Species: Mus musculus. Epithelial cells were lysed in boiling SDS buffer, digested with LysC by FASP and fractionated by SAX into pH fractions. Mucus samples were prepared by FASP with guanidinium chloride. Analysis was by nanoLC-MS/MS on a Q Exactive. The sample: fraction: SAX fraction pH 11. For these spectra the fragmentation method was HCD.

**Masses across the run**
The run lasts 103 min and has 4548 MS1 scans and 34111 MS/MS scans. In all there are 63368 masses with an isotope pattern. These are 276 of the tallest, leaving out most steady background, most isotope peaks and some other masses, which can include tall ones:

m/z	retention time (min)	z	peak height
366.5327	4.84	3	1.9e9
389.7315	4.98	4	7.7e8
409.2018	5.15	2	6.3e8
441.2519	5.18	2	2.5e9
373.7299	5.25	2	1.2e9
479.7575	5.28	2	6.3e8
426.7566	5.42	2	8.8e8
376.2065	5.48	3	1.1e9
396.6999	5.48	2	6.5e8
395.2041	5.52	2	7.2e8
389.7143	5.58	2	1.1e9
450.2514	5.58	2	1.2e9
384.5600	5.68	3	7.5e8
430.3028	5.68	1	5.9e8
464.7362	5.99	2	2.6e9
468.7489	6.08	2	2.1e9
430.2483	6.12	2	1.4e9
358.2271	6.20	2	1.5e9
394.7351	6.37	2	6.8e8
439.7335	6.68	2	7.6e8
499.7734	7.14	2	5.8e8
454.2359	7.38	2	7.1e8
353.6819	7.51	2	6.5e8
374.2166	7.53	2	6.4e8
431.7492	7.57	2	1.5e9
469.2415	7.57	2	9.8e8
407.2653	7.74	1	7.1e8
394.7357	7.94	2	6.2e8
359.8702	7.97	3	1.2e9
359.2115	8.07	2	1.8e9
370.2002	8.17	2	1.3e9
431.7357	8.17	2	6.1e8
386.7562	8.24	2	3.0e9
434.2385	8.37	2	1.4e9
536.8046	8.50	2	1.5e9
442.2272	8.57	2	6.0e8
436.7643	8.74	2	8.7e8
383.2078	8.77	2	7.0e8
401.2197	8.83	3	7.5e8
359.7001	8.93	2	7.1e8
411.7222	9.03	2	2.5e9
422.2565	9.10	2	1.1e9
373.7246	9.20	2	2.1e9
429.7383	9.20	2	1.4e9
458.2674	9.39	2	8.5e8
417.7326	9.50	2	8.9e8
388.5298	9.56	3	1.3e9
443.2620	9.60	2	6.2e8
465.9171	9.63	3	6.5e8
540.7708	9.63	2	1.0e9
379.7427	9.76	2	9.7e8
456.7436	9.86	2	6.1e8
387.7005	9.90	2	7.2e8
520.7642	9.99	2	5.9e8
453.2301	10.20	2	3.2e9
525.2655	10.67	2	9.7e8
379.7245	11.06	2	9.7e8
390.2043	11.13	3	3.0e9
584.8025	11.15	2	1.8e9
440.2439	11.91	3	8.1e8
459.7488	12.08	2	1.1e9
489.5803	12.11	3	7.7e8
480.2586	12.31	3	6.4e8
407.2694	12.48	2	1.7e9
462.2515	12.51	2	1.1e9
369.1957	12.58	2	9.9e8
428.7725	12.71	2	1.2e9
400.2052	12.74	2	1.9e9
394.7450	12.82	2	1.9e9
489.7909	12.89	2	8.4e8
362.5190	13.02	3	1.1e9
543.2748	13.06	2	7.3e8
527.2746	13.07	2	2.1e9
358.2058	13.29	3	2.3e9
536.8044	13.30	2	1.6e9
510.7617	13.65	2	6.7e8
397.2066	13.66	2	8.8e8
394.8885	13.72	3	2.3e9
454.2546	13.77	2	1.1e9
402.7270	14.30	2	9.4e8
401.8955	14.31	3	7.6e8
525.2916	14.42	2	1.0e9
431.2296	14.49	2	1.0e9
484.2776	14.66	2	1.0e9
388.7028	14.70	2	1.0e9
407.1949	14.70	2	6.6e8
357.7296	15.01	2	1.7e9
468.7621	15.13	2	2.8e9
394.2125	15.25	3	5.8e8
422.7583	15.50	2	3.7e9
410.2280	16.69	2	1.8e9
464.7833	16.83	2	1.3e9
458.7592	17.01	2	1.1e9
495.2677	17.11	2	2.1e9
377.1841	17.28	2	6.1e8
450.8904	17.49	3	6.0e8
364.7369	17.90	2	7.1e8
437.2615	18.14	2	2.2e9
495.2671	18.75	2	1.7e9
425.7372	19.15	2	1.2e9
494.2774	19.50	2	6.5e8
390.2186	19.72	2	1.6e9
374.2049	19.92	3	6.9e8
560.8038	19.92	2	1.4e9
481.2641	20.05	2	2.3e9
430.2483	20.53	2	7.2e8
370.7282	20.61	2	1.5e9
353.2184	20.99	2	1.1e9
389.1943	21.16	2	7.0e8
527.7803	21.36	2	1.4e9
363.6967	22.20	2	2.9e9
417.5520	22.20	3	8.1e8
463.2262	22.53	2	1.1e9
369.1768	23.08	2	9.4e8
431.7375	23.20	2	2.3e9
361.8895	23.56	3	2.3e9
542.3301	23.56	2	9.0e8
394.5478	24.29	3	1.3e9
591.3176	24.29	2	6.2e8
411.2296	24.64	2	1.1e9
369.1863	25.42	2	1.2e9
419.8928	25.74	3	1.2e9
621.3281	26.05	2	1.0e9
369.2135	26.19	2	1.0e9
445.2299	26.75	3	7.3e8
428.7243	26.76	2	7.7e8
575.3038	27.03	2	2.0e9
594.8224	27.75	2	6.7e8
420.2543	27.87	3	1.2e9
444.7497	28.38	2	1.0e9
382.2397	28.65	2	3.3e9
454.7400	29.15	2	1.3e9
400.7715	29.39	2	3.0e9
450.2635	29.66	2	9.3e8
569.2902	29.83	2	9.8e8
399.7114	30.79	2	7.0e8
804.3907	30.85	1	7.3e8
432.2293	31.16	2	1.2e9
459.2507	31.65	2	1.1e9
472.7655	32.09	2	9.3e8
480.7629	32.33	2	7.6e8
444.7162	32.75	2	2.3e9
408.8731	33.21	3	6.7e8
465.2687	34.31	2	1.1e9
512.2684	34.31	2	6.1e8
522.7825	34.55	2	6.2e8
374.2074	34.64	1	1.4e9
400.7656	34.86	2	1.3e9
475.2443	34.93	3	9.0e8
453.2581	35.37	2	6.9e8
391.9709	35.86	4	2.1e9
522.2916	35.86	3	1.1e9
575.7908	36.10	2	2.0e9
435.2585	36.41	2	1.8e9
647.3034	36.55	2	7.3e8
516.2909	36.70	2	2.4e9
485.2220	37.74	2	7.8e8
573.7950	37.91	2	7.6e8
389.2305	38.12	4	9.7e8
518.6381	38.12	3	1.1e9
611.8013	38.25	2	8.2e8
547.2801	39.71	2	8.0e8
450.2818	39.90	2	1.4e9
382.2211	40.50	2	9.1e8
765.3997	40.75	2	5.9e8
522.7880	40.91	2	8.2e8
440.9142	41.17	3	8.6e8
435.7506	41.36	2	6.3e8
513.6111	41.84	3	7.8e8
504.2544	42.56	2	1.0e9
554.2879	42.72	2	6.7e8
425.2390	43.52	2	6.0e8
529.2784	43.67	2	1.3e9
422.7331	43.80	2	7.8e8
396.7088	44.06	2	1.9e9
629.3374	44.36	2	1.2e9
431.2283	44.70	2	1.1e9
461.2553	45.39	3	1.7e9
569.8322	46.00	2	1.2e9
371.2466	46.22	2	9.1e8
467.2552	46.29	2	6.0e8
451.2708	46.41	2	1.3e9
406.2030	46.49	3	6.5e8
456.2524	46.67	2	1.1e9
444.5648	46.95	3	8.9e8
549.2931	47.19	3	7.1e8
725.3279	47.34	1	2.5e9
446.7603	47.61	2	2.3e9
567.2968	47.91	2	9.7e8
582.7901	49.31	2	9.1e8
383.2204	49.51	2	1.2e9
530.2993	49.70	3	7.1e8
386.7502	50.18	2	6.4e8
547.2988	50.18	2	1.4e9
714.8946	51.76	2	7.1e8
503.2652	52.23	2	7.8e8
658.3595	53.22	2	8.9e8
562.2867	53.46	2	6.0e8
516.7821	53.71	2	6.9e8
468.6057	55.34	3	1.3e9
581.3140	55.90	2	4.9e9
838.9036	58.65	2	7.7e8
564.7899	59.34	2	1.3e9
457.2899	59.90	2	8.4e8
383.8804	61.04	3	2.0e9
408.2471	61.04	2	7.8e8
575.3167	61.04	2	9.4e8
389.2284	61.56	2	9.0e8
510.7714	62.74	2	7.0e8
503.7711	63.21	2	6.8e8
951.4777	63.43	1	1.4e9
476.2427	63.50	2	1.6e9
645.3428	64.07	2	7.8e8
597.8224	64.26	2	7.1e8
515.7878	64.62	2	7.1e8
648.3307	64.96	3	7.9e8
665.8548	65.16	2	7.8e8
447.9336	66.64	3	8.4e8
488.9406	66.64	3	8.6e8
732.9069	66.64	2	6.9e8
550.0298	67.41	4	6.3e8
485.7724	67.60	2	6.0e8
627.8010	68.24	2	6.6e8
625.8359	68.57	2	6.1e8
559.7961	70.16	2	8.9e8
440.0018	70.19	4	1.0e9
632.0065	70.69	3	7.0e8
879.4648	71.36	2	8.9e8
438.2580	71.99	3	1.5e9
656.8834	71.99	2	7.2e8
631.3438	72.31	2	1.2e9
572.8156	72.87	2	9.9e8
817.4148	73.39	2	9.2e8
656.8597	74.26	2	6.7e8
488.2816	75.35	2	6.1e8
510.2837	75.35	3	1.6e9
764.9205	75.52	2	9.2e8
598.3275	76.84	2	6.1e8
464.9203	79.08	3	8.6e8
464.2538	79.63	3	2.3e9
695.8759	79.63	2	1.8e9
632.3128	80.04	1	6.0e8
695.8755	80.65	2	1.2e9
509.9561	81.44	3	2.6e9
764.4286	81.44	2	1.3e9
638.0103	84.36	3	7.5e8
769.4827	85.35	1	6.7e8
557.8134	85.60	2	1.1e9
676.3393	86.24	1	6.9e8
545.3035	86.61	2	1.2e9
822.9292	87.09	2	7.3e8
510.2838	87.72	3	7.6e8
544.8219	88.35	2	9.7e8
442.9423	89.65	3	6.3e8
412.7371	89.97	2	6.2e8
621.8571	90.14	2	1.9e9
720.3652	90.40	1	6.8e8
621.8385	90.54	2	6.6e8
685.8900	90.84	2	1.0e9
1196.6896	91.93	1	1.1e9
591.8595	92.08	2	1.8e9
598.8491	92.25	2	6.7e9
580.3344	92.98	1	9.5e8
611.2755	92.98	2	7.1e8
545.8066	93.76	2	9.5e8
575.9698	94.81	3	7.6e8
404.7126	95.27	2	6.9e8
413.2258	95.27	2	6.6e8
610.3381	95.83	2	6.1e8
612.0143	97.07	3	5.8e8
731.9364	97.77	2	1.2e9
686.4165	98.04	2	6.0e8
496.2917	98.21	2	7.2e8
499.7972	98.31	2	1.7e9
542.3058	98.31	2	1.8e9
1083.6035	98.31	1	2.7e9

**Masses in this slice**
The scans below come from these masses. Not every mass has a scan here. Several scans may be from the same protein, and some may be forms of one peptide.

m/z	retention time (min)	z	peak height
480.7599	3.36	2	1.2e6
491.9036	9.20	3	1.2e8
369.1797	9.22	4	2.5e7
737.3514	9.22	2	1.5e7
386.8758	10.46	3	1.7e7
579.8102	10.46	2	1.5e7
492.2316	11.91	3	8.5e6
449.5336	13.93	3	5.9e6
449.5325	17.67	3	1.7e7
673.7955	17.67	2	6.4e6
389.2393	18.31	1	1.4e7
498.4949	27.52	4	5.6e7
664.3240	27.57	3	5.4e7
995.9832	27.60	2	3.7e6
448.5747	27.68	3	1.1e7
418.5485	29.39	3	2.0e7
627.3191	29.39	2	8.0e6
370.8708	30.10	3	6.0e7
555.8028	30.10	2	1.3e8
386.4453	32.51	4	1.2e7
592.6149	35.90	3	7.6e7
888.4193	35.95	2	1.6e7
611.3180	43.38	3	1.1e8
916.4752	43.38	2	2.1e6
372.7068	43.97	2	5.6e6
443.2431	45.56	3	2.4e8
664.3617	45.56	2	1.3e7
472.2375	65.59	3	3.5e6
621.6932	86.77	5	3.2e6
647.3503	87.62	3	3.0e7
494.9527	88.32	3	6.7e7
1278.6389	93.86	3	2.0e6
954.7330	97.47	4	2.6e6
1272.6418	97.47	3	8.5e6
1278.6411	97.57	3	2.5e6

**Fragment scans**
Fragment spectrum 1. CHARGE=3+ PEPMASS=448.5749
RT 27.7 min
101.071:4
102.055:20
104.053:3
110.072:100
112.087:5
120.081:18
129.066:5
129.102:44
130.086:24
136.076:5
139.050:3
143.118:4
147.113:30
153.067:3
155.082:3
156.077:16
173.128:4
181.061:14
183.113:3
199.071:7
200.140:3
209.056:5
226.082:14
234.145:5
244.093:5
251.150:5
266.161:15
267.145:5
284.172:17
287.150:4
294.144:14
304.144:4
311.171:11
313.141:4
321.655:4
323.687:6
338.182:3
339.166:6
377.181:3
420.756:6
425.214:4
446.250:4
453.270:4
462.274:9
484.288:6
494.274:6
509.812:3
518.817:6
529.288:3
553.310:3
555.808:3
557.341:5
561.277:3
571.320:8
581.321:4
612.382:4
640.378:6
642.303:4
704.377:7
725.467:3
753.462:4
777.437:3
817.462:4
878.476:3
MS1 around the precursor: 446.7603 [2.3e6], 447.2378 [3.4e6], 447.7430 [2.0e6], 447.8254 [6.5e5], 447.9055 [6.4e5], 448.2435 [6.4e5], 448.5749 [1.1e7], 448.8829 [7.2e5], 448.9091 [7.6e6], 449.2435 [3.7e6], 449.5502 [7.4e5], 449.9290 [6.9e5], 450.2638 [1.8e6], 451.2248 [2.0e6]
Explained peaks:
102.055  a1
104.053  Imm-M
110.072  Imm-H
112.087  Imm-R-NH3
129.102  y1-H2O
130.086  y1-NH3
147.113  y1
226.082  b2-H2O
244.093  b2
251.150  internal LH
266.161  y2-H2O
267.145  y2-NH3
284.172  y2
304.144  internal M[+15.9949]R
321.655  b5-H2O 2+
338.182  internal SLH
339.166  b3-H2O
420.756  y7 2+
425.214  internal SSLH
462.274  y8-CH4SO 2+
484.288  y4
494.274  y8 2+
553.310  y5-H2O
571.320  y5
642.303  b5-H2O
Leading candidate: ENIM[+15.9949]RLSSLHK (confidence 0.99)

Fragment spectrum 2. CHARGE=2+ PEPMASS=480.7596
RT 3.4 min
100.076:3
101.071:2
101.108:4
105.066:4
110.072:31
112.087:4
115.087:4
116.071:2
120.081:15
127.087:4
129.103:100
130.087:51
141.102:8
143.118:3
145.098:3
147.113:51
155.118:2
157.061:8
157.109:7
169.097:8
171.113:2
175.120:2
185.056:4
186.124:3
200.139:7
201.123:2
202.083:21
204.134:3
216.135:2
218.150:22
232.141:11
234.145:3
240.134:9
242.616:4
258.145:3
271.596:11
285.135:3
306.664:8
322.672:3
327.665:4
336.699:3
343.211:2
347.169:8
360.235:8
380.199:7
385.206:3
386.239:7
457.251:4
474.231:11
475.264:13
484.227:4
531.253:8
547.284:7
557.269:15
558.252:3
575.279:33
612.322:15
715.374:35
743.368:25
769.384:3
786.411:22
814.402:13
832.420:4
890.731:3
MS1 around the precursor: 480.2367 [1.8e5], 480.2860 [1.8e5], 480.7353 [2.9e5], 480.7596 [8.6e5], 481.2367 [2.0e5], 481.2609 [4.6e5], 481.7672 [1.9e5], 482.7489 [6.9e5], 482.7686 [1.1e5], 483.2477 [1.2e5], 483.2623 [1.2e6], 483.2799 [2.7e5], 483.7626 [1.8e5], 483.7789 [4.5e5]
Explained peaks:
101.108  Imm-K
112.087  Imm-R-NH3
129.103  y1-H2O
130.087  y1-NH3
147.113  y1
200.139  y2-H2O
201.123  y2-NH3
218.150  y2
240.134  internal PAA
327.665  b6-H2O 2+
386.239  y4
474.231  b4
547.284  a5
557.269  b5-H2O
558.252  b5-NH3
575.279  b5
715.374  a7
743.368  b7
786.411  a8
814.402  b8
Leading candidate: RTSETPAAK (confidence 0.99)

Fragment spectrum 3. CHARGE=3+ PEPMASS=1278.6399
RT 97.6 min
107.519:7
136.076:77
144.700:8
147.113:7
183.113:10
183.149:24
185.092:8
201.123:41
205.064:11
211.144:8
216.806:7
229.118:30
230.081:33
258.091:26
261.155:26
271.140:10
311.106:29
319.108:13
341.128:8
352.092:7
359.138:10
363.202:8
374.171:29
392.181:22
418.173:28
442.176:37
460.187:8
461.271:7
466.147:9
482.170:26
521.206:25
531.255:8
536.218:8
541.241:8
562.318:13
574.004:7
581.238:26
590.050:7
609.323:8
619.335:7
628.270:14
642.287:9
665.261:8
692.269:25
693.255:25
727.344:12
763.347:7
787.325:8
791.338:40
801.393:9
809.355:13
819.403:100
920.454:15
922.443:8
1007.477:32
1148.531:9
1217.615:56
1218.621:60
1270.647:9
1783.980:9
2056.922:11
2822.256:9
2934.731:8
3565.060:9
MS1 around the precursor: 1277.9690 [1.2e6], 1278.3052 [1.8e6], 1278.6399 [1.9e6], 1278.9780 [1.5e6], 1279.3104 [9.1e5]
Explained peaks:
136.076  Imm-Y
147.113  y1
183.149  internal LP-CO
201.123  a2
205.064  internal M[+15.9949]G
211.144  internal LP
229.118  b2
258.091  internal PC[+57.0215]
261.155  y2
271.140  internal GNV
311.106  internal YM[+15.9949]
319.108  internal M[+15.9949]GN
341.128  internal TPC[+57.0215]-H2O
359.138  internal TPC[+57.0215]
374.171  b3-H2O
392.181  b3
418.173  internal M[+15.9949]GNV
460.187  internal TPC[+57.0215]T
461.271  y4
482.170  internal YM[+15.9949]GN
521.206  b4-H2O
562.318  y5
609.323  y11 2+
692.269  b6-H2O
693.255  b6-NH3
791.338  b7-H2O
801.393  y7-H2O
809.355  b7
819.403  y7
920.454  y8
922.443  b8
1007.477  y9
1217.615  y11
1218.621  y11 isotope
Leading candidate: EVYM[+15.9949]GNVIQGGEGQAPTRQATLGAGLPISTPC[+57.0215]TTVNK via the M+2 peak (confidence 0.80); EVYM[+15.9949]GNVIQGGEGQ[+0.9840]APTRQATLGAGLPISTPC[+57.0215]TTVNK via the M+1 peak (confidence 0.05)

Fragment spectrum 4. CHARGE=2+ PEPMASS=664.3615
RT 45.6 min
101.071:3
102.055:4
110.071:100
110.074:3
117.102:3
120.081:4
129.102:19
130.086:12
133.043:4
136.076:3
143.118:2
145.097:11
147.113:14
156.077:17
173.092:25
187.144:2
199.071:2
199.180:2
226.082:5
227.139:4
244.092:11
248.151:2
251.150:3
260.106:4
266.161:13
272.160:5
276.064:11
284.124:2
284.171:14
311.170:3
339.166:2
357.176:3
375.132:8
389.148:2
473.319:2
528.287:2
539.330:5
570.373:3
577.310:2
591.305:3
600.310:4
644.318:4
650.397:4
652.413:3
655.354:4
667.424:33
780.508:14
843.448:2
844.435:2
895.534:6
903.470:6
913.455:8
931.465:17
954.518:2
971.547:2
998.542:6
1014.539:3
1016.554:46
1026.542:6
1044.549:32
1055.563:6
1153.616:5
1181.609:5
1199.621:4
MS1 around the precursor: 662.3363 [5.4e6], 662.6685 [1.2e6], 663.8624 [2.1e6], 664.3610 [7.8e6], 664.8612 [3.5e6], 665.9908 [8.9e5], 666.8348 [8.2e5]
Relative to scan 1, this peptide measures about 15.99 Da lighter. Shared peaks include that scan's b2, y1 and y2.
Explained peaks:
102.055  a1
110.071  Imm-H
129.102  y1-H2O
130.086  y1-NH3
147.113  y1
226.082  b2-H2O
244.092  b2
251.150  internal LH
266.161  y2-H2O
284.171  y2
339.166  b3-H2O
357.176  b3
591.305  b10 2+
644.318  b5
655.354  parent-H2O 2+
844.435  b7
903.470  a8
913.455  b8-H2O
931.465  b8
954.518  y8-NH3
971.547  y8
1016.554  a9
1026.542  b9-H2O
1044.549  b9
1153.616  a10
1181.609  b10
Leading candidate: ENIMRLSSLHK (confidence 0.99)
Apparently also in the isolation window: TAVC[+57.0215]DIPPRGLK, charge 2, m/z 663.86; its peaks: b2 173.092, b3 272.160, y4 473.319, y5 570.373, y6 667.424, y7 780.508, y8 895.534, y9 1055.563

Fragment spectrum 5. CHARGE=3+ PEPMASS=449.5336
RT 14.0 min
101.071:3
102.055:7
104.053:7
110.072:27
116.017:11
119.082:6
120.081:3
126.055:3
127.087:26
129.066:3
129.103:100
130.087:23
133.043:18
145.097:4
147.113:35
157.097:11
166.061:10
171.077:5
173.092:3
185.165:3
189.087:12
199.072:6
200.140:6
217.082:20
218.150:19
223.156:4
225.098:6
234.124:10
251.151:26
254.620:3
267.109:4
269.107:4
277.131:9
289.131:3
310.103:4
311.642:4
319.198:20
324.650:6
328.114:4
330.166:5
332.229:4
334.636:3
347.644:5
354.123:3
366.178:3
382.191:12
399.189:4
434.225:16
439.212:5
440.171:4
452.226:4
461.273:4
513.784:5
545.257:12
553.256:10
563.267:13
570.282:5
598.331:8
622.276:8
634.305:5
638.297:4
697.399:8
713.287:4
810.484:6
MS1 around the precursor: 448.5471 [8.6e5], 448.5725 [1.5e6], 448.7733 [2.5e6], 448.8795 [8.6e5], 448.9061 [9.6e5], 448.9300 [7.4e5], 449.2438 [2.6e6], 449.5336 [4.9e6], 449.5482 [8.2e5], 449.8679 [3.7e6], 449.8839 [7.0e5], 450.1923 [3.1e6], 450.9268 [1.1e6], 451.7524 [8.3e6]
Explained peaks:
102.055  Imm-E
104.053  Imm-M
110.072  Imm-H
129.103  y1-H2O
130.087  y1-NH3
133.043  Imm-C(cam)
147.113  y1
200.140  y2-H2O
218.150  y2
223.156  a2
251.151  b2
277.131  b5 2+
319.198  y3
382.191  b3
434.225  y4
439.212  b4
440.171  internal HMGN
545.257  y5-H2O
553.256  b5
563.267  y5
634.305  y6
713.287  b6
Leading candidate: IHMGNC[+57.0215]AEN[+0.9840]TAK (confidence 0.99)

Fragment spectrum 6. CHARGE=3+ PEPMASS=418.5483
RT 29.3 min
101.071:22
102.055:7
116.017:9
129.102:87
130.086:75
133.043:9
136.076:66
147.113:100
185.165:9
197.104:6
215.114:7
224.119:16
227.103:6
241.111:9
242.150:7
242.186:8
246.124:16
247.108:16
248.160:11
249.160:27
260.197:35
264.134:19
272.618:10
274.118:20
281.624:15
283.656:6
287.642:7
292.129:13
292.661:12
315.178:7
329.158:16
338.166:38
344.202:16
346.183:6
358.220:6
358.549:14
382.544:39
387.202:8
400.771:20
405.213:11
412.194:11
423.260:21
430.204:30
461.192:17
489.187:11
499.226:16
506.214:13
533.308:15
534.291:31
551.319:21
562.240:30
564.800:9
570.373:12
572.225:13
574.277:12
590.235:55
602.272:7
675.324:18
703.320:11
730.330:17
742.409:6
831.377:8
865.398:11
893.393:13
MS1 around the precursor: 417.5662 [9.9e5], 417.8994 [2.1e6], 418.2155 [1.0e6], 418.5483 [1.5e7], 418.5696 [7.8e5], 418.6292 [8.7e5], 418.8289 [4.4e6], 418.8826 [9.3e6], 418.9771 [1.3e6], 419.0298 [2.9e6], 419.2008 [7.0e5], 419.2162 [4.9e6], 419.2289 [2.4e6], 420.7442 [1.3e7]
Explained peaks:
101.071  Imm-Q
129.102  y1-H2O
130.086  y1-NH3
133.043  Imm-C(cam)
136.076  Imm-Y
147.113  y1
242.186  y2-H2O
260.197  y2
315.178  b3
329.158  internal GRD
405.213  internal IQY
412.194  b4-H2O
423.260  y3
430.204  b4
489.187  internal GRDC[+57.0215]
533.308  y4-H2O
534.291  y4-NH3
551.319  y4
562.240  a5
572.225  b5-H2O
590.235  b5
675.324  a6
703.320  b6
831.377  b7
Leading candidate: TGRDC[+57.0215]IQYIK (confidence 0.99)

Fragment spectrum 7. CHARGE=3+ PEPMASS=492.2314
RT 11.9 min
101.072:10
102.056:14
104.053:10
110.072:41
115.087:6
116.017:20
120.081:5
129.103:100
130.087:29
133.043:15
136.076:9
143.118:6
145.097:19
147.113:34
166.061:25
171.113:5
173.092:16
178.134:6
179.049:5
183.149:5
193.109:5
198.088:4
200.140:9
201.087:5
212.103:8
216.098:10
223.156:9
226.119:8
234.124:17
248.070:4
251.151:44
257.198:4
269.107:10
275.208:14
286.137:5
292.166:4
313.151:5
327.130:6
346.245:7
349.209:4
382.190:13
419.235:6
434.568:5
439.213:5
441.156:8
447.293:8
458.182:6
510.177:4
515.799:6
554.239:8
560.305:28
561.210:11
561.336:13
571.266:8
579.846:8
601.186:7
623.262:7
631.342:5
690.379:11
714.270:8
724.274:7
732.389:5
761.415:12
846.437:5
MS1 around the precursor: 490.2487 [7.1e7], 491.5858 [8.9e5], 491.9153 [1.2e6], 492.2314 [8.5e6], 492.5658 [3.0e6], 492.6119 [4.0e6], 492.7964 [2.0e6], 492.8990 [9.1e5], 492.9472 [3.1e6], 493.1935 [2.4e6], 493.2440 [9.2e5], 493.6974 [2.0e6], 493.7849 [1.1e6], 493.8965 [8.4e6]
Against scan 5, the neutral mass is about 128.09 Da heavier. Recurring here: that scan's b2, b3, b4 and y1. Shifted by that mass: scan 5's y2 to 346.245 (y3 here), y3 to 447.293 (y4 here).
Explained peaks:
102.056  Imm-E
104.053  Imm-M
110.072  Imm-H
129.103  y1-H2O
130.087  y1-NH3
133.043  Imm-C(cam)
147.113  y1
223.156  a2
251.151  b2
257.198  y2-H2O
269.107  b5-NH3 2+
275.208  y2
346.245  y3
382.190  b3
439.213  b4
441.156  internal HMGN[+0.9840]
447.293  y4
554.239  b5
561.336  y5
690.379  y6
714.270  b6
761.415  y7
Leading candidate: IHMGN[+0.9840]C[+57.0215]AENTAKK (confidence 0.98)

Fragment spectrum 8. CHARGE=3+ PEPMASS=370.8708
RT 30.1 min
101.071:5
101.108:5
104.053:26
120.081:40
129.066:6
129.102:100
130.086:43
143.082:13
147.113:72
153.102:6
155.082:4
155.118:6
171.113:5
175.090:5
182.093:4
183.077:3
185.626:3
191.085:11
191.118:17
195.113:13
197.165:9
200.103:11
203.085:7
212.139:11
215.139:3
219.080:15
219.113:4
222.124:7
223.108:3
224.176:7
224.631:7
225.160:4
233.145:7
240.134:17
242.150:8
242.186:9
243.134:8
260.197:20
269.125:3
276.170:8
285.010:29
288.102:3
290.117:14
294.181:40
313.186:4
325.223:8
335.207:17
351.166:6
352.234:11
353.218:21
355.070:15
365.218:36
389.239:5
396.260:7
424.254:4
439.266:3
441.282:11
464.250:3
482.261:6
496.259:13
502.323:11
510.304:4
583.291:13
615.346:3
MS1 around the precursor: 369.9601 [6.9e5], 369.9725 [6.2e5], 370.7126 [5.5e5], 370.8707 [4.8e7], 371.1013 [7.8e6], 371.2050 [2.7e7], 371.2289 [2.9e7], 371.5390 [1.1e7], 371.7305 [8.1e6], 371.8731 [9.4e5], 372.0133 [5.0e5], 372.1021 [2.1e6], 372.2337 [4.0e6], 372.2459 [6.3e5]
Explained peaks:
101.071  Imm-Q
101.108  a1
104.053  Imm-M
120.081  Imm-F
129.102  y1-H2O
130.086  y1-NH3
147.113  y1
175.090  internal MA-CO
185.626  b3 2+
191.085  internal SM-CO
191.118  internal AF-CO
200.103  internal QA
203.085  internal MA
212.139  b4-H2O 2+
219.080  internal SM
219.113  internal AF
224.176  b2-H2O
225.160  b2-NH3
242.150  internal IQ
242.186  b2
276.170  y2-H2O
290.117  internal SMA
294.181  y2
313.186  internal IQA
352.234  b3-H2O
353.218  b3-NH3
365.218  y3
424.254  b4-NH3
441.282  b4
496.259  y4
510.304  b5-H2O
583.291  y5
615.346  b6
Leading candidate: KIQASSMAFK (confidence 0.99)

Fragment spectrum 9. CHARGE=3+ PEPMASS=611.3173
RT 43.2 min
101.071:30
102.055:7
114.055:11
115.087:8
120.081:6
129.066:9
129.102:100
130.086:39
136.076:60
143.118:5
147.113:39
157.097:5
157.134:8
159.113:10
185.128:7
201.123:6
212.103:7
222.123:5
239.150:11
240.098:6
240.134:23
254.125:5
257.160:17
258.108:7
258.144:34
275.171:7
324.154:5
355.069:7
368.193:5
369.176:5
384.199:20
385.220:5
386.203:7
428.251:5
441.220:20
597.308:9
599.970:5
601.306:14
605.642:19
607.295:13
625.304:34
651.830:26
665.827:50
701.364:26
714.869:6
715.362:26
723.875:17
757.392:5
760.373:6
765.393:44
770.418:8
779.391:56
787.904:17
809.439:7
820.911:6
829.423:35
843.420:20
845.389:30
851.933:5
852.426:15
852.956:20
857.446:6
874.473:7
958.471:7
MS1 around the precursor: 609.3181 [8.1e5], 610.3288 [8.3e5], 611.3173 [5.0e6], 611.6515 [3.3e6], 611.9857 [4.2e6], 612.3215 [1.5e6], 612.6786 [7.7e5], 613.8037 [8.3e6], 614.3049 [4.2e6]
Explained peaks:
101.071  Imm-Q
102.055  Imm-E
114.055  b1
129.102  y1-H2O
130.086  y1-NH3
136.076  Imm-Y
147.113  y1
201.123  internal LS
257.160  y2-H2O
258.144  y2-NH3
275.171  y2
384.199  b3
385.220  y6-H2O 2+
386.203  y3-NH3
441.220  b4
597.308  a6
601.306  b11 2+
605.642  parent-NH3 3+
607.295  b6-H2O
625.304  b6
665.827  b12 2+
715.362  b13 2+
770.418  y6-NH3
779.391  b14 2+
843.420  b15 2+
845.389  b8
857.446  y7-NH3
874.473  y7
958.471  b9
Leading candidate: [+42.0106]-ANRGPSYGLSREVQQK (confidence 0.99)

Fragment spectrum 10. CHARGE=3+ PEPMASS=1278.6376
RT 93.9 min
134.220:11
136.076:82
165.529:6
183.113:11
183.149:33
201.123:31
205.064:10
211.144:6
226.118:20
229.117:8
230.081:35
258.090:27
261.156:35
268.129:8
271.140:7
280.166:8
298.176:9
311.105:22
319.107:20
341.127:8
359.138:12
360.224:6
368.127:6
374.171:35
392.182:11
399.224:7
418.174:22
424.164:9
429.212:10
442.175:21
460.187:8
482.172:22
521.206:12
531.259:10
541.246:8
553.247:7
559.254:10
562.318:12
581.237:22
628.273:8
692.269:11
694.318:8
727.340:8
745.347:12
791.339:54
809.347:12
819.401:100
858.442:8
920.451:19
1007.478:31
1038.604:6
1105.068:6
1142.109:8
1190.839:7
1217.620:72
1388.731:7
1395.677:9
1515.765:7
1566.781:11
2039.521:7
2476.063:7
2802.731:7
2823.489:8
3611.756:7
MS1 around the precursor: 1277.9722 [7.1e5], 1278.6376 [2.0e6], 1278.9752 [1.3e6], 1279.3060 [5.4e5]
Explained peaks:
136.076  Imm-Y
183.149  internal LP-CO
201.123  a2
205.064  internal M[+15.9949]G
211.144  internal LP
229.117  b2
258.090  internal PC[+57.0215]
261.156  y2
271.140  internal GNV
280.166  internal PIS-H2O
298.176  internal PIS
311.105  internal YM[+15.9949]
319.107  internal M[+15.9949]GN
341.127  internal TPC[+57.0215]-H2O
359.138  internal TPC[+57.0215]
360.224  y3
368.127  internal YM[+15.9949]G
374.171  b3-H2O
392.182  b3
399.224  internal PIST
418.174  internal M[+15.9949]GNV
460.187  internal TPC[+57.0215]T
482.172  internal YM[+15.9949]GN
521.206  b4-H2O
559.254  internal PC[+57.0215]TTV
562.318  y5
692.269  b6-H2O
745.347  b7-CH4SO
791.339  b7-H2O
809.347  b7
819.401  y7
920.451  y8
1007.478  y9
1142.109  y22 2+
1217.620  y11
1515.765  y15
Leading candidate: EVYM[+15.9949]GNVIQGGEGQAPTRQATLGAGLPISTPC[+57.0215]TTVNK via the M+2 peak (confidence 0.70); EVYM[+15.9949]GNVIQ[+0.9840]GGEGQAPTRQATLGAGLPISTPC[+57.0215]TTVNK via the M+1 peak (confidence 0.10); EVYM[+15.9949]GNVIQGGEGQ[+0.9840]APTRQATLGAGLPISTPC[+57.0215]TTVNK via the M+1 peak (confidence 0.10)

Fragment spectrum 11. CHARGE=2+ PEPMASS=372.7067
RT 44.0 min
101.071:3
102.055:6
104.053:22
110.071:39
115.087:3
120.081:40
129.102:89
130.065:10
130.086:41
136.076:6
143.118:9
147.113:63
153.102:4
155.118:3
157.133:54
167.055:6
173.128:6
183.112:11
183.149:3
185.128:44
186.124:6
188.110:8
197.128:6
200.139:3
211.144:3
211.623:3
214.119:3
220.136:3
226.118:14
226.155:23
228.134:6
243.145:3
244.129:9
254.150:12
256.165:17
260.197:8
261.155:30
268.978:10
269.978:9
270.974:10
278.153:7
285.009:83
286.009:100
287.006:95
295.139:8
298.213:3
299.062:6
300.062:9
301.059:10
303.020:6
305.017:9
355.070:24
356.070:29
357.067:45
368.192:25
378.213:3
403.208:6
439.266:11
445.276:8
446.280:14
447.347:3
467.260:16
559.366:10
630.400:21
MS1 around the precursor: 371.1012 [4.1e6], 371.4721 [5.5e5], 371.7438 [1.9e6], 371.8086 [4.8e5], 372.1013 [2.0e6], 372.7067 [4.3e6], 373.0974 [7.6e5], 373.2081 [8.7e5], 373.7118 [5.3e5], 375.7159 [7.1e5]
Explained peaks:
104.053  Imm-M
129.102  y1-H2O
130.086  y1-NH3
147.113  y1
157.133  a2
185.128  b2
256.165  b3
278.153  y2
439.266  a5
467.260  b5
Leading candidate: IAAPNMK (confidence 0.30)

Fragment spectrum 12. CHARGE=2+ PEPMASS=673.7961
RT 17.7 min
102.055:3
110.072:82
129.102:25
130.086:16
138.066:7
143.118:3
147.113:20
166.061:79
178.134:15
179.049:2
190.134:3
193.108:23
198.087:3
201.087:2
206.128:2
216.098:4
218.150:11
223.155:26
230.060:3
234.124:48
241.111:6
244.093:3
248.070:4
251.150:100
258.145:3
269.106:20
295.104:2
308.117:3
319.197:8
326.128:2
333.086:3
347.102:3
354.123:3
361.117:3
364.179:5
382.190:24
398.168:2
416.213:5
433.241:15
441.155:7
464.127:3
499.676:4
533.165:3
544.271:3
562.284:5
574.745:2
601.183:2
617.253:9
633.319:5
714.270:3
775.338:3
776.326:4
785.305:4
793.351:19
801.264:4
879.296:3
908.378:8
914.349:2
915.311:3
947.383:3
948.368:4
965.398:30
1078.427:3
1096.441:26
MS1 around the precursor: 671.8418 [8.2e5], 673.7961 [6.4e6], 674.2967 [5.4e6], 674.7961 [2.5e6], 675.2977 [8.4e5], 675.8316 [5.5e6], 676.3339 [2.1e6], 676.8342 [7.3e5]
The same neutral mass as scan 5, in a different charge state, but 4 min later. A modification may sit on another residue here, which would move the fragments between the two sites. Recurring here: scan 5's b2, b3, y1, y2 and y3.
Explained peaks:
102.055  Imm-E
110.072  Imm-H
129.102  y1-H2O
130.086  y1-NH3
147.113  y1
198.087  internal NT-H2O
201.087  internal AE
216.098  internal NT
218.150  y2
223.155  a2
241.111  internal HM-CO
244.093  internal EN
251.150  b2
269.106  internal HM
319.197  y3
326.128  internal HMG
333.086  internal GN[+0.9840]C[+57.0215]
347.102  internal N[+0.9840]C[+57.0215]A
361.117  internal C[+57.0215]AE
364.179  b3-H2O
382.190  b3
416.213  y4-NH3
433.241  y4
441.155  internal HMGN[+0.9840]
464.127  internal MGN[+0.9840]C[+57.0215]
544.271  y5-H2O
562.284  y5
617.253  y11 2+
633.319  y6
714.270  b6
775.338  y7-H2O
776.326  y7-NH3
785.305  b7
793.351  y7
908.378  y8
914.349  b8
947.383  y9-H2O
948.368  y9-NH3
965.398  y9
1078.427  y10-H2O
1096.441  y10
Leading candidate: IHMGN[+0.9840]C[+57.0215]AENTAK (confidence 0.99)

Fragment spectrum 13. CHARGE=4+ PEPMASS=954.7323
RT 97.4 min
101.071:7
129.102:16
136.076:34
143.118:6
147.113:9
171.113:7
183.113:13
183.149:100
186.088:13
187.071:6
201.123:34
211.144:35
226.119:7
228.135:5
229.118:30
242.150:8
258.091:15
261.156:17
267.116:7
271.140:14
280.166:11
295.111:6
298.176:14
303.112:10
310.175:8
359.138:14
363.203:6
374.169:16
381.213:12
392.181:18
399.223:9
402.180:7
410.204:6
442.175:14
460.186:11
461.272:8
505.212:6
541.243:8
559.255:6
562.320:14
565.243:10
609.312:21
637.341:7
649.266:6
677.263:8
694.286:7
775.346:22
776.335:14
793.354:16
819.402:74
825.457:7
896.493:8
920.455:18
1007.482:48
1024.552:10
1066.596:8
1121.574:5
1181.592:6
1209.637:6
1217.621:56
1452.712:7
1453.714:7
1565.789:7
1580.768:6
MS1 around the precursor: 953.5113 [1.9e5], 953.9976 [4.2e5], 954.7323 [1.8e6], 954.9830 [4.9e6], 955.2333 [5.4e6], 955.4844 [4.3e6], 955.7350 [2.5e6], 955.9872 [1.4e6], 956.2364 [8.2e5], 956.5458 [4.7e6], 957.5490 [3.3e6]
Explained peaks:
101.071  Imm-Q
129.102  y1-H2O
136.076  Imm-Y
143.118  internal LG-CO
147.113  y1
171.113  internal LG
183.149  internal LP-CO
186.088  internal QG
187.071  internal GE
201.123  a2
211.144  internal LP
229.118  b2
242.150  internal IQ
258.091  internal PC[+57.0215]
261.156  y2
267.116  internal YM-CO
271.140  internal GNV
280.166  internal PIS-H2O
295.111  internal YM
298.176  internal PIS
303.112  internal MGN
359.138  internal TPC[+57.0215]
374.169  b3-H2O
392.181  b3
399.223  internal PIST
402.180  internal MGNV
410.204  y7 2+
460.186  internal TPC[+57.0215]T
461.272  y4
505.212  b4-H2O
559.255  internal PC[+57.0215]TTV
562.320  y5
609.312  y11 2+
677.263  b6-NH3
694.286  b6
775.346  b7-H2O
776.335  b7-NH3
793.354  b7
819.402  y7
920.455  y8
1007.482  y9
1217.621  y11
Leading candidate: EVYMGNVIQGGEGQAPTRQATLGAGLPISTPC[+57.0215]TTVNK (confidence 0.90)

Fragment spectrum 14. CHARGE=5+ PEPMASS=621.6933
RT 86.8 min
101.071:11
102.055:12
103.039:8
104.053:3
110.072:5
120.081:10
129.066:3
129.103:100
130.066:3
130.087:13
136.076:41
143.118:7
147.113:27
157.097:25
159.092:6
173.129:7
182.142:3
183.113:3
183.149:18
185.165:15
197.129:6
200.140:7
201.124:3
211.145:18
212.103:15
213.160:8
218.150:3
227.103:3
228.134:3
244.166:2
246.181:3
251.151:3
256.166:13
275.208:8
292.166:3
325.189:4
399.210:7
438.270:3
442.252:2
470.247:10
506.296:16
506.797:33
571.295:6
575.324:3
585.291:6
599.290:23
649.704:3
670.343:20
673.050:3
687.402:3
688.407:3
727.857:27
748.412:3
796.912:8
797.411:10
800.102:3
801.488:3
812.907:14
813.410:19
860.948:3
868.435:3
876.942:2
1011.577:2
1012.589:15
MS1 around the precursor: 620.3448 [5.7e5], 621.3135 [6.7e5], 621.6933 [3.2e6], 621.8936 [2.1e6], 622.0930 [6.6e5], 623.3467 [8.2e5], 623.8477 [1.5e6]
Explained peaks: none
Leading candidate: no reliable match

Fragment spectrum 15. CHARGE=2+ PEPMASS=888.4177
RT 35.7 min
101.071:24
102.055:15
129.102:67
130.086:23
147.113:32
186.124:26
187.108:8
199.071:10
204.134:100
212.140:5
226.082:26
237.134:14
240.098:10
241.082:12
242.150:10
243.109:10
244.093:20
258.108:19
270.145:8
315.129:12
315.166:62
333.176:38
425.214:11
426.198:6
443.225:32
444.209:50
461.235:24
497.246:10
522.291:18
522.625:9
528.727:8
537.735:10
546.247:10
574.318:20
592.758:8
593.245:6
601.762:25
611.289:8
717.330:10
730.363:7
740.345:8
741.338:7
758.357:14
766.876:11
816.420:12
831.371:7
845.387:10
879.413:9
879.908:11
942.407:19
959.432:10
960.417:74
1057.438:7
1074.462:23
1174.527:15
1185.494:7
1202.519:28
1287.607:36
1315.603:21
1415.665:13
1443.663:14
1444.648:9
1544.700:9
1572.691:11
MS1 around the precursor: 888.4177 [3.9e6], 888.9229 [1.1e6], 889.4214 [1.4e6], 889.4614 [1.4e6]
Explained peaks:
101.071  Imm-Q
102.055  a1
129.102  y1-H2O
130.086  y1-NH3
147.113  y1
186.124  y2-H2O
187.108  y2-NH3
204.134  y2
226.082  b2-H2O
240.098  internal QE-H2O
242.150  internal QL
243.109  internal NQ
244.093  b2
258.108  internal QE
315.129  internal QEG
315.166  y3-H2O
333.176  y3
443.225  y4-H2O
444.209  y4-NH3
461.235  y4
497.246  b4
528.727  b9-H2O 2+
537.735  b9 2+
574.318  y5
592.758  b10-H2O 2+
593.245  b10-NH3 2+
601.762  b10 2+
611.289  b5
717.330  internal PRNFSD
730.363  a6
740.345  b6-H2O
741.338  b6-NH3
758.357  b6
766.876  y13 2+
816.420  y7
845.387  b7
879.413  parent-H2O 2+
879.908  parent-NH3 2+
942.407  b8-H2O
960.417  b8
1057.438  b9-NH3
1074.462  b9
1174.527  a10
1185.494  b10-NH3
1202.519  b10
1287.607  a11
1315.603  b11
1415.665  a12
1443.663  b12
1544.700  a13
1572.691  b13
Leading candidate: ENPRNFSDNQLQEGK (confidence 0.99)

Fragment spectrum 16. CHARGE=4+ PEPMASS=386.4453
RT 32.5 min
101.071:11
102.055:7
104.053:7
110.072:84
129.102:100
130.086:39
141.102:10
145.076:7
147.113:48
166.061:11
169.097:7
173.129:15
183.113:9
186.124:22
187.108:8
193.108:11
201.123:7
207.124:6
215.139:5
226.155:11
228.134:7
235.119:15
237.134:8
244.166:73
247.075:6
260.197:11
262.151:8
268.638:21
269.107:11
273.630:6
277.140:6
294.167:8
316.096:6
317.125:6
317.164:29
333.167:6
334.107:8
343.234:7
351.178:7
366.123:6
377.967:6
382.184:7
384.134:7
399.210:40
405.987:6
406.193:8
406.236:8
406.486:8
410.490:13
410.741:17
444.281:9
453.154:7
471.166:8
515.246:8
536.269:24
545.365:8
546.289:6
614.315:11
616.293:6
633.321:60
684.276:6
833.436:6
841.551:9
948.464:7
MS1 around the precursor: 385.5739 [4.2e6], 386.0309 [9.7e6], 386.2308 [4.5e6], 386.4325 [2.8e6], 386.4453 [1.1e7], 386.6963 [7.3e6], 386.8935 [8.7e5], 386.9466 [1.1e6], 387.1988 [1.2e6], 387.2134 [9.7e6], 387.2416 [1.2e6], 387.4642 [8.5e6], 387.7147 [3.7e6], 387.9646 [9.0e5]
Explained peaks:
104.053  Imm-M
110.072  Imm-H
228.134  b2
262.151  y2
268.638  y4 2+
316.096  internal MDS-H2O
317.164  y5 2+
334.107  internal MDS
351.178  internal NVH
384.134  internal HMD
399.210  y3
406.193  y10 3+
471.166  internal HMDS
536.269  y4
616.293  y5-NH3
633.321  y5
833.436  y7
948.464  y8
Leading candidate: LNVHMDSIPHHRS (confidence 0.99)

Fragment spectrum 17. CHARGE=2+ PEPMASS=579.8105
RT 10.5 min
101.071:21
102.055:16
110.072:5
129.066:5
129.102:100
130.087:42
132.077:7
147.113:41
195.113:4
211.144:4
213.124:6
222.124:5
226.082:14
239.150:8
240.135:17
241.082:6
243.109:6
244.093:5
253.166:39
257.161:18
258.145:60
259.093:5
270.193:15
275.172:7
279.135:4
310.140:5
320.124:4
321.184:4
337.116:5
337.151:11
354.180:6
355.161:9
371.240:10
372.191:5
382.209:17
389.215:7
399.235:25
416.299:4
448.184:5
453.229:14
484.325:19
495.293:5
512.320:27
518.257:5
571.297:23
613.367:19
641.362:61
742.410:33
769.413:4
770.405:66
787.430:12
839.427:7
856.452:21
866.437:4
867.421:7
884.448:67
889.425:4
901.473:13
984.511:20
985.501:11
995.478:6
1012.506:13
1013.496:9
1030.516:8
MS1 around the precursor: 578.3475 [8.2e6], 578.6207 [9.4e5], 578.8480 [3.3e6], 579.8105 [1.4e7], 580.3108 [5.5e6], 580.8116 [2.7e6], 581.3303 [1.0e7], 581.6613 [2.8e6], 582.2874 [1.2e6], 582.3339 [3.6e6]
Explained peaks:
101.071  Imm-Q
102.055  Imm-E
129.102  y1-H2O
130.087  y1-NH3
147.113  y1
226.082  internal EN-H2O
241.082  internal EE-H2O
243.109  internal NQ
244.093  internal EN
253.166  b2-NH3
257.161  y2-H2O
258.145  y2-NH3
259.093  internal EE
270.193  b2
275.172  y2
321.184  b5 2+
371.240  a3
372.191  y3-NH3
382.209  b3-NH3
389.215  y3
399.235  b3
484.325  a4
495.293  b4-NH3
512.320  b4
518.257  y4
571.297  parent-NH3 2+
613.367  a5
641.362  b5
742.410  a6
770.405  b6
856.452  a7
866.437  b7-H2O
867.421  b7-NH3
884.448  b7
889.425  y7
984.511  a8
995.478  b8-NH3
1012.506  b8
Leading candidate: LREIEENQK (confidence 0.99)

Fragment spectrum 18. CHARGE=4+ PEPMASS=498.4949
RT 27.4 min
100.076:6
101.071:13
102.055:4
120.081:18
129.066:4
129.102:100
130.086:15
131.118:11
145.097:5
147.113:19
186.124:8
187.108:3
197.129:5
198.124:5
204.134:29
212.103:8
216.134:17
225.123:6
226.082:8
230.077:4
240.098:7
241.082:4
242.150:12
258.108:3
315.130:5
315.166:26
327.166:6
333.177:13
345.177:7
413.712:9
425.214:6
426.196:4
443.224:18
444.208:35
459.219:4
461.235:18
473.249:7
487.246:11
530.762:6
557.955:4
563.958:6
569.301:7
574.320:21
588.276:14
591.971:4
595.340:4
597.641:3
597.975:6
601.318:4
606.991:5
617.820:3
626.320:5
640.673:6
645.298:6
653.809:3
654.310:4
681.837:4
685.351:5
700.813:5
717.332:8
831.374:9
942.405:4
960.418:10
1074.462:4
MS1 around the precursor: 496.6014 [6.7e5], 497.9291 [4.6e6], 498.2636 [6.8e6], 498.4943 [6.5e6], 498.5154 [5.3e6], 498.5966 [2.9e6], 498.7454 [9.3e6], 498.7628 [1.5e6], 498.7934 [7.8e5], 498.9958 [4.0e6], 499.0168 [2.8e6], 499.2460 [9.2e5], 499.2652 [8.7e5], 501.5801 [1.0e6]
Against scan 15, this peptide measures about 215.13 Da heavier. The peaks in common include scan 15's y1, y2, y3, y4 and y5. Shifted by that mass, divided by the ion's charge: scan 15's b2 to 459.219 (b4 here), b9 2+ to 645.298 (b11 2+ here).
Explained peaks:
101.071  Imm-Q
102.055  Imm-E
120.081  Imm-F
129.102  y1-H2O
130.086  y1-NH3
147.113  y1
186.124  y2-H2O
187.108  y2-NH3
198.124  b2-H2O
204.134  y2
212.103  internal NP
216.134  b2
230.077  internal DN
240.098  internal QE-H2O
242.150  internal QL
258.108  internal QE
315.130  internal QEG
315.166  y3-H2O
327.166  b3-H2O
333.177  y3
345.177  b3
413.712  b7 2+
443.224  y4-H2O
444.208  y4-NH3
459.219  b4
461.235  y4
487.246  b8 2+
530.762  b9 2+
574.320  y5
588.276  b10 2+
645.298  b11 2+
685.351  y6-NH3
700.813  b12-NH3 2+
717.332  internal PRNFSD
Leading candidate: SKENPRNFSDNQLQEGK (confidence 0.99)

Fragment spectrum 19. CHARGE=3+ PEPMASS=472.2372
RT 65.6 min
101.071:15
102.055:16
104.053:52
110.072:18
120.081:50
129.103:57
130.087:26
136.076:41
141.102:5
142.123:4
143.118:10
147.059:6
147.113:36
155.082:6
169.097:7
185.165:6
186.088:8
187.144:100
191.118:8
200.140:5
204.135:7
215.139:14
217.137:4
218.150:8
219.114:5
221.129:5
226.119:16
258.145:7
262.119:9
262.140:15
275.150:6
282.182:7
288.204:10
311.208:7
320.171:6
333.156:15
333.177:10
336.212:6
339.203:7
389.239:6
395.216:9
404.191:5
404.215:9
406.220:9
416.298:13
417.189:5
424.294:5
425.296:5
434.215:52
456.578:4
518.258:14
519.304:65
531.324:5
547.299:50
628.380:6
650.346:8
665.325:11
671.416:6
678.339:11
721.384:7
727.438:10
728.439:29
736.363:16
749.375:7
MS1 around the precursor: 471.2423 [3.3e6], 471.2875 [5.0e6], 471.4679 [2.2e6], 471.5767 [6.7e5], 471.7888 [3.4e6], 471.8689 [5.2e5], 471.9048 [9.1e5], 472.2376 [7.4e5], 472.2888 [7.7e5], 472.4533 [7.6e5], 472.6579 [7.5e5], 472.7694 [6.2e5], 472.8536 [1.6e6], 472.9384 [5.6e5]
Explained peaks:
104.053  Imm-M
120.081  Imm-F
129.103  y1-H2O
130.087  y1-NH3
136.076  Imm-Y
147.113  y1
186.088  internal NA
191.118  internal AF-CO
219.114  internal AF
262.119  internal FN
262.140  y2
320.171  b2
333.156  internal AFN
333.177  y3
404.191  internal AFNA
404.215  y4
406.220  a3
417.189  b3-NH3
434.215  b3
518.258  y5
519.304  a4
547.299  b4
650.346  a5
665.325  y6
678.339  b5
721.384  a6
736.363  y7
749.375  b6
Leading candidate: RYNIMAFNAADK via the M+1 peak (confidence 0.99)

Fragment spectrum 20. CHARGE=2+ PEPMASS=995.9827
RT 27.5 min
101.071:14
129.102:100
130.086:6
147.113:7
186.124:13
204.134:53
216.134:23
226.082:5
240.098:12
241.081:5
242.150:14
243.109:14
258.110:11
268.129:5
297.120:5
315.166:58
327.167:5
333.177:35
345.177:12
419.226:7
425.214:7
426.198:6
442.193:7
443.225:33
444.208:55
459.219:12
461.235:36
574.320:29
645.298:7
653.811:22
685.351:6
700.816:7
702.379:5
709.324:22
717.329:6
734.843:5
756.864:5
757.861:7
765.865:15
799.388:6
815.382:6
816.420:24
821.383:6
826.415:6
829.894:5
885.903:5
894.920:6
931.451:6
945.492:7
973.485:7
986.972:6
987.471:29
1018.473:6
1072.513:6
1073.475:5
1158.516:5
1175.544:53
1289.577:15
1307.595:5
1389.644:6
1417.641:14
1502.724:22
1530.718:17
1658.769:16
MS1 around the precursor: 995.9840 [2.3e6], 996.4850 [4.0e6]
Same neutral mass as scan 18, at another charge and at about the same time. Shared peaks include that scan's b3, b4, b11 2+, y1, y2, y3, y4 and y5.
Explained peaks:
101.071  Imm-Q
129.102  y1-H2O
130.086  y1-NH3
147.113  y1
186.124  y2-H2O
204.134  y2
216.134  b2
240.098  internal QE-H2O
242.150  internal QL
243.109  internal NQ
258.110  internal QE
315.166  y3-H2O
327.167  b3-H2O
333.177  y3
345.177  b3
442.193  b4-NH3
443.225  y4-H2O
444.208  y4-NH3
459.219  b4
461.235  y4
574.320  y5
645.298  b11 2+
685.351  y6-NH3
700.816  b12-NH3 2+
702.379  y6
709.324  b12 2+
717.329  internal PRNFSD
756.864  b13-H2O 2+
757.861  y13-H2O 2+
765.865  b13 2+
799.388  y7-NH3
815.382  y14-NH3 2+
816.420  y7
821.383  b14-NH3 2+
826.415  b7
829.894  b14 2+
885.903  b15-NH3 2+
931.451  y8
945.492  a8
973.485  b8
986.972  parent-H2O 2+
987.471  parent-NH3 2+
1018.473  y9
1158.516  b10-NH3
1175.544  b10
1289.577  b11
1389.644  a12
1417.641  b12
1502.724  a13
1530.718  b13
1658.769  b14
Leading candidate: SKENPRNFSDNQLQEGK (confidence 0.99)

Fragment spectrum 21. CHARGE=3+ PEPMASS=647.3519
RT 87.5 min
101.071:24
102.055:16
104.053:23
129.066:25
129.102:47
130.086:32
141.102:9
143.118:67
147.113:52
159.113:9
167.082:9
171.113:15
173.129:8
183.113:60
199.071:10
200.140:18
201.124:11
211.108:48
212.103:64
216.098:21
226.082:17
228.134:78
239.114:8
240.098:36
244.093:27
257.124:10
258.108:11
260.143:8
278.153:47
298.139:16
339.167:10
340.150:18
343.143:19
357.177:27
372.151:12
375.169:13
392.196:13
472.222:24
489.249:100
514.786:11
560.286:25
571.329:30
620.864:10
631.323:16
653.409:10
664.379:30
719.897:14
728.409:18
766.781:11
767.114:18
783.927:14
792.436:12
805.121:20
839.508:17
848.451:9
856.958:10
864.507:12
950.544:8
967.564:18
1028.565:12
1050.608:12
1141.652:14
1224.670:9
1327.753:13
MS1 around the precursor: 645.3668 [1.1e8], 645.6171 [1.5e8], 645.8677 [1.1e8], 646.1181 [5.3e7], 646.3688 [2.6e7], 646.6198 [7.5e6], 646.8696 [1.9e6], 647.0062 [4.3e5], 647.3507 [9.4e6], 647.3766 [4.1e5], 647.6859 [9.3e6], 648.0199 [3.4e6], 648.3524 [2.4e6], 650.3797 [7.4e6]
Explained peaks:
101.071  Imm-Q
102.055  Imm-E
104.053  Imm-M
129.102  y1-H2O
130.086  y1-NH3
147.113  y1
200.140  a2
211.108  b2-NH3
212.103  internal PN
216.098  internal QS
226.082  internal NE-H2O
228.134  b2
240.098  internal EQ-H2O
244.093  internal NE
257.124  internal QQ
258.108  internal EQ
260.143  y2-H2O
278.153  y2
339.167  b3-H2O
340.150  b3-NH3
343.143  internal PNM
357.177  b3
372.151  internal NEQ
375.169  y3-NH3
392.196  y3
472.222  y4-NH3
489.249  y4
514.786  y9 2+
560.286  y5
571.329  y10 2+
620.864  y11 2+
631.323  y6
664.379  y12 2+
719.897  y13-NH3 2+
728.409  y13 2+
783.927  y14-NH3 2+
792.436  y14 2+
848.451  y15-NH3 2+
856.958  y15 2+
1028.565  y9
1141.652  y10
1327.753  y12
Leading candidate: LNEQQSVLQRIAAPNMK (confidence 0.99)

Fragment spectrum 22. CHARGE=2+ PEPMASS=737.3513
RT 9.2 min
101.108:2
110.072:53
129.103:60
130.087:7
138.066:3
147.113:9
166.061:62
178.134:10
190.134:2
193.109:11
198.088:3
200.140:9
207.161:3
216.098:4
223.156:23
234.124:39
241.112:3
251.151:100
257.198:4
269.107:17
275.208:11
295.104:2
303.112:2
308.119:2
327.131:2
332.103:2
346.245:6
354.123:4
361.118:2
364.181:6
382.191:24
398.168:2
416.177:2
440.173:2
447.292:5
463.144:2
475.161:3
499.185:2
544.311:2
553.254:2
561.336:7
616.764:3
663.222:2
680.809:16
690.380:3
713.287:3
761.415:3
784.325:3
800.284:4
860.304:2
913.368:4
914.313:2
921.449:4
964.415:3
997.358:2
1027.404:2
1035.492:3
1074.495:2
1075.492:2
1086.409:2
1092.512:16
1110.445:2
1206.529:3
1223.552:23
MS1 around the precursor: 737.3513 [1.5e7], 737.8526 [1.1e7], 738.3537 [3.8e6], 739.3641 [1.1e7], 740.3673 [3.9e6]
Against scan 7, this peptide measures about 0.98 Da lighter. Recurring here: that scan's b3, y1, y2, y3, y4, y5, y6 and y7. Shifted by that mass: scan 7's b5 to 553.254, b6 to 713.287.
Explained peaks:
101.108  Imm-K
110.072  Imm-H
129.103  y1-H2O
130.087  y1-NH3
147.113  y1
198.088  internal NT-H2O
200.140  internal AK
216.098  internal NT
223.156  a2
241.112  internal HM-CO
251.151  b2
257.198  y2-H2O
269.107  internal HM
275.208  y2
303.112  internal MGN
332.103  internal GNC[+57.0215]
346.245  y3
361.118  internal C[+57.0215]AE
364.181  b3-H2O
382.191  b3
416.177  internal AENT
440.173  internal HMGN
447.292  y4
463.144  internal MGNC[+57.0215]
475.161  internal NC[+57.0215]AE
544.311  y5-NH3
553.254  b5
561.336  y5
680.809  y12 2+
690.380  y6
713.287  b6
761.415  y7
784.325  b7
913.368  b8
921.449  y8
1027.404  b9
1035.492  y9
1074.495  y10-H2O
1075.492  y10-NH3
1092.512  y10
1110.445  b10-H2O
1206.529  y11-NH3
1223.552  y11
Leading candidate: IHMGNC[+57.0215]AENTAKK (confidence 0.99)

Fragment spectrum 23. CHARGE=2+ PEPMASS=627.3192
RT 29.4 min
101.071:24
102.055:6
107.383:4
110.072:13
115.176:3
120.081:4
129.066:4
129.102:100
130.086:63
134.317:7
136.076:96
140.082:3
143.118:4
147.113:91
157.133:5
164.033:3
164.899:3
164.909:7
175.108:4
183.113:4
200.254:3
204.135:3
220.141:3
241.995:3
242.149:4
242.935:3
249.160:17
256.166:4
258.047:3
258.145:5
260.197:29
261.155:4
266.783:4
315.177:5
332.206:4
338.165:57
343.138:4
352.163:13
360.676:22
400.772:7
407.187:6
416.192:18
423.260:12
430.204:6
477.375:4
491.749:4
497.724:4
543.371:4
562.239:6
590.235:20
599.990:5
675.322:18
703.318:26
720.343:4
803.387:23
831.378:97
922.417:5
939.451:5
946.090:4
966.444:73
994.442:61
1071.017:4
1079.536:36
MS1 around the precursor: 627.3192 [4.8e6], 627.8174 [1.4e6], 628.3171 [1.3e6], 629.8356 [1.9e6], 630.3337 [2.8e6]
The same neutral mass as scan 6, at another charge and at about the same time. Recurring here: scan 6's b3, b4, b5, b6, b7, y1, y2 and y3.
Explained peaks:
101.071  Imm-Q
129.102  y1-H2O
130.086  y1-NH3
136.076  Imm-Y
147.113  y1
242.149  internal IQ
260.197  y2
315.177  b3
352.163  b6 2+
407.187  b7-H2O 2+
416.192  b7 2+
423.260  y3
430.204  b4
497.724  b8 2+
562.239  a5
590.235  b5
675.322  a6
703.318  b6
803.387  a7
831.378  b7
966.444  a8
994.442  b8
Leading candidate: TGRDC[+57.0215]IQYIK (confidence 0.99)

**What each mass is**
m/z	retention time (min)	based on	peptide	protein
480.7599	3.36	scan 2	RTSETPAAK	Gtf2f1
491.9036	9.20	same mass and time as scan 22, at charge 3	IHMGNC[+57.0215]AENTAKK	Acat1
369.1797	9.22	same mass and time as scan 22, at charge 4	IHMGNC[+57.0215]AENTAKK	Acat1
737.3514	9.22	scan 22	IHMGNC[+57.0215]AENTAKK	Acat1
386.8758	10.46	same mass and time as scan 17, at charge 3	LREIEENQK	Smc1a
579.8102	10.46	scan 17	LREIEENQK	Smc1a
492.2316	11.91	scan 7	IHMGN[+0.9840]C[+57.0215]AENTAKK	Acat1
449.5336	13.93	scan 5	IHMGNC[+57.0215]AEN[+0.9840]TAK	Acat1
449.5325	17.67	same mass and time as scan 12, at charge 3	IHMGN[+0.9840]C[+57.0215]AENTAK	Acat1
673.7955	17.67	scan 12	IHMGN[+0.9840]C[+57.0215]AENTAK	Acat1
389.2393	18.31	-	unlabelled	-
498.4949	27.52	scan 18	SKENPRNFSDNQLQEGK	Tagln2
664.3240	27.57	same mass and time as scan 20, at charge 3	SKENPRNFSDNQLQEGK	Tagln2
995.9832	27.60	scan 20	SKENPRNFSDNQLQEGK	Tagln2
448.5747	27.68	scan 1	ENIM[+15.9949]RLSSLHK	Ugt1a7 (or a close relative)
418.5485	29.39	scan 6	TGRDC[+57.0215]IQYIK	Smc1a
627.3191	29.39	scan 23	TGRDC[+57.0215]IQYIK	Smc1a
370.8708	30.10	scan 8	KIQASSMAFK	Tagln2
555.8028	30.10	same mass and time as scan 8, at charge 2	KIQASSMAFK	Tagln2
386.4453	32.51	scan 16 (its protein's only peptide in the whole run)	LNVHMDSIPHHRS	Selenot (rests on one peptide)
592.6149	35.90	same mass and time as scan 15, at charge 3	ENPRNFSDNQLQEGK	Tagln2
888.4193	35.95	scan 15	ENPRNFSDNQLQEGK	Tagln2
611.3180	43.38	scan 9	[+42.0106]-ANRGPSYGLSREVQQK	Tagln2
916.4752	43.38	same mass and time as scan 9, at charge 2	[+42.0106]-ANRGPSYGLSREVQQK	Tagln2
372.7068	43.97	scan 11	IAAPNMK (only a guess)	Smc1a, if the peptide is right
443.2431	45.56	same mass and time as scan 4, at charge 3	ENIMRLSSLHK	Ugt1a7 (or a close relative)
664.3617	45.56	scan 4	ENIMRLSSLHK	Ugt1a7 (or a close relative)
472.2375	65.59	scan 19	RYNIMAFNAADK via the M+1 peak	Gtf2f1
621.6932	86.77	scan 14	unlabelled	-
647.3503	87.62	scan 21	LNEQQSVLQRIAAPNMK	Smc1a
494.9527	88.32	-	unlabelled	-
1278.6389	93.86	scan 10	EVYM[+15.9949]GNVIQGGEGQAPTRQATLGAGLPISTPC[+57.0215]TTVNK via the M+2 peak (uncertain)	Acat1
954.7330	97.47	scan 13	EVYMGNVIQGGEGQAPTRQATLGAGLPISTPC[+57.0215]TTVNK	Acat1
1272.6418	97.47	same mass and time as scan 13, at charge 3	EVYMGNVIQGGEGQAPTRQATLGAGLPISTPC[+57.0215]TTVNK	Acat1
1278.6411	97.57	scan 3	EVYM[+15.9949]GNVIQGGEGQAPTRQATLGAGLPISTPC[+57.0215]TTVNK via the M+2 peak (uncertain)	Acat1

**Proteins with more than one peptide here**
- Scans 2 and 19: 2 peptides of General transcription factor IIF subunit 1 (Gtf2f1, Q3THK3). These scans cover residues 25-36 and 413-421 of its 508 residues.
- Scans 3, 5, 7, 10, 12, 13 and 22: 3 peptides of Acetyl-CoA acetyltransferase, mitochondrial (Acat1, Q8QZT1). These scans cover residues 85-121 and 188-200 of its 424 residues.
- Scans 6, 17, 21 and 23: 3 peptides of Structural maintenance of chromosomes protein 1A (Smc1a, Q9CU62). These scans cover residues 425-433, 552-561 and 1010-1026 of its 1233 residues. Scan 11 may belong here too.
- Scans 8, 9, 15, 18 and 20: 4 peptides of Transgelin-2 (Tagln2, Q9WVA4). These scans cover residues 2-17, 79-88 and 155-171 of its 199 residues.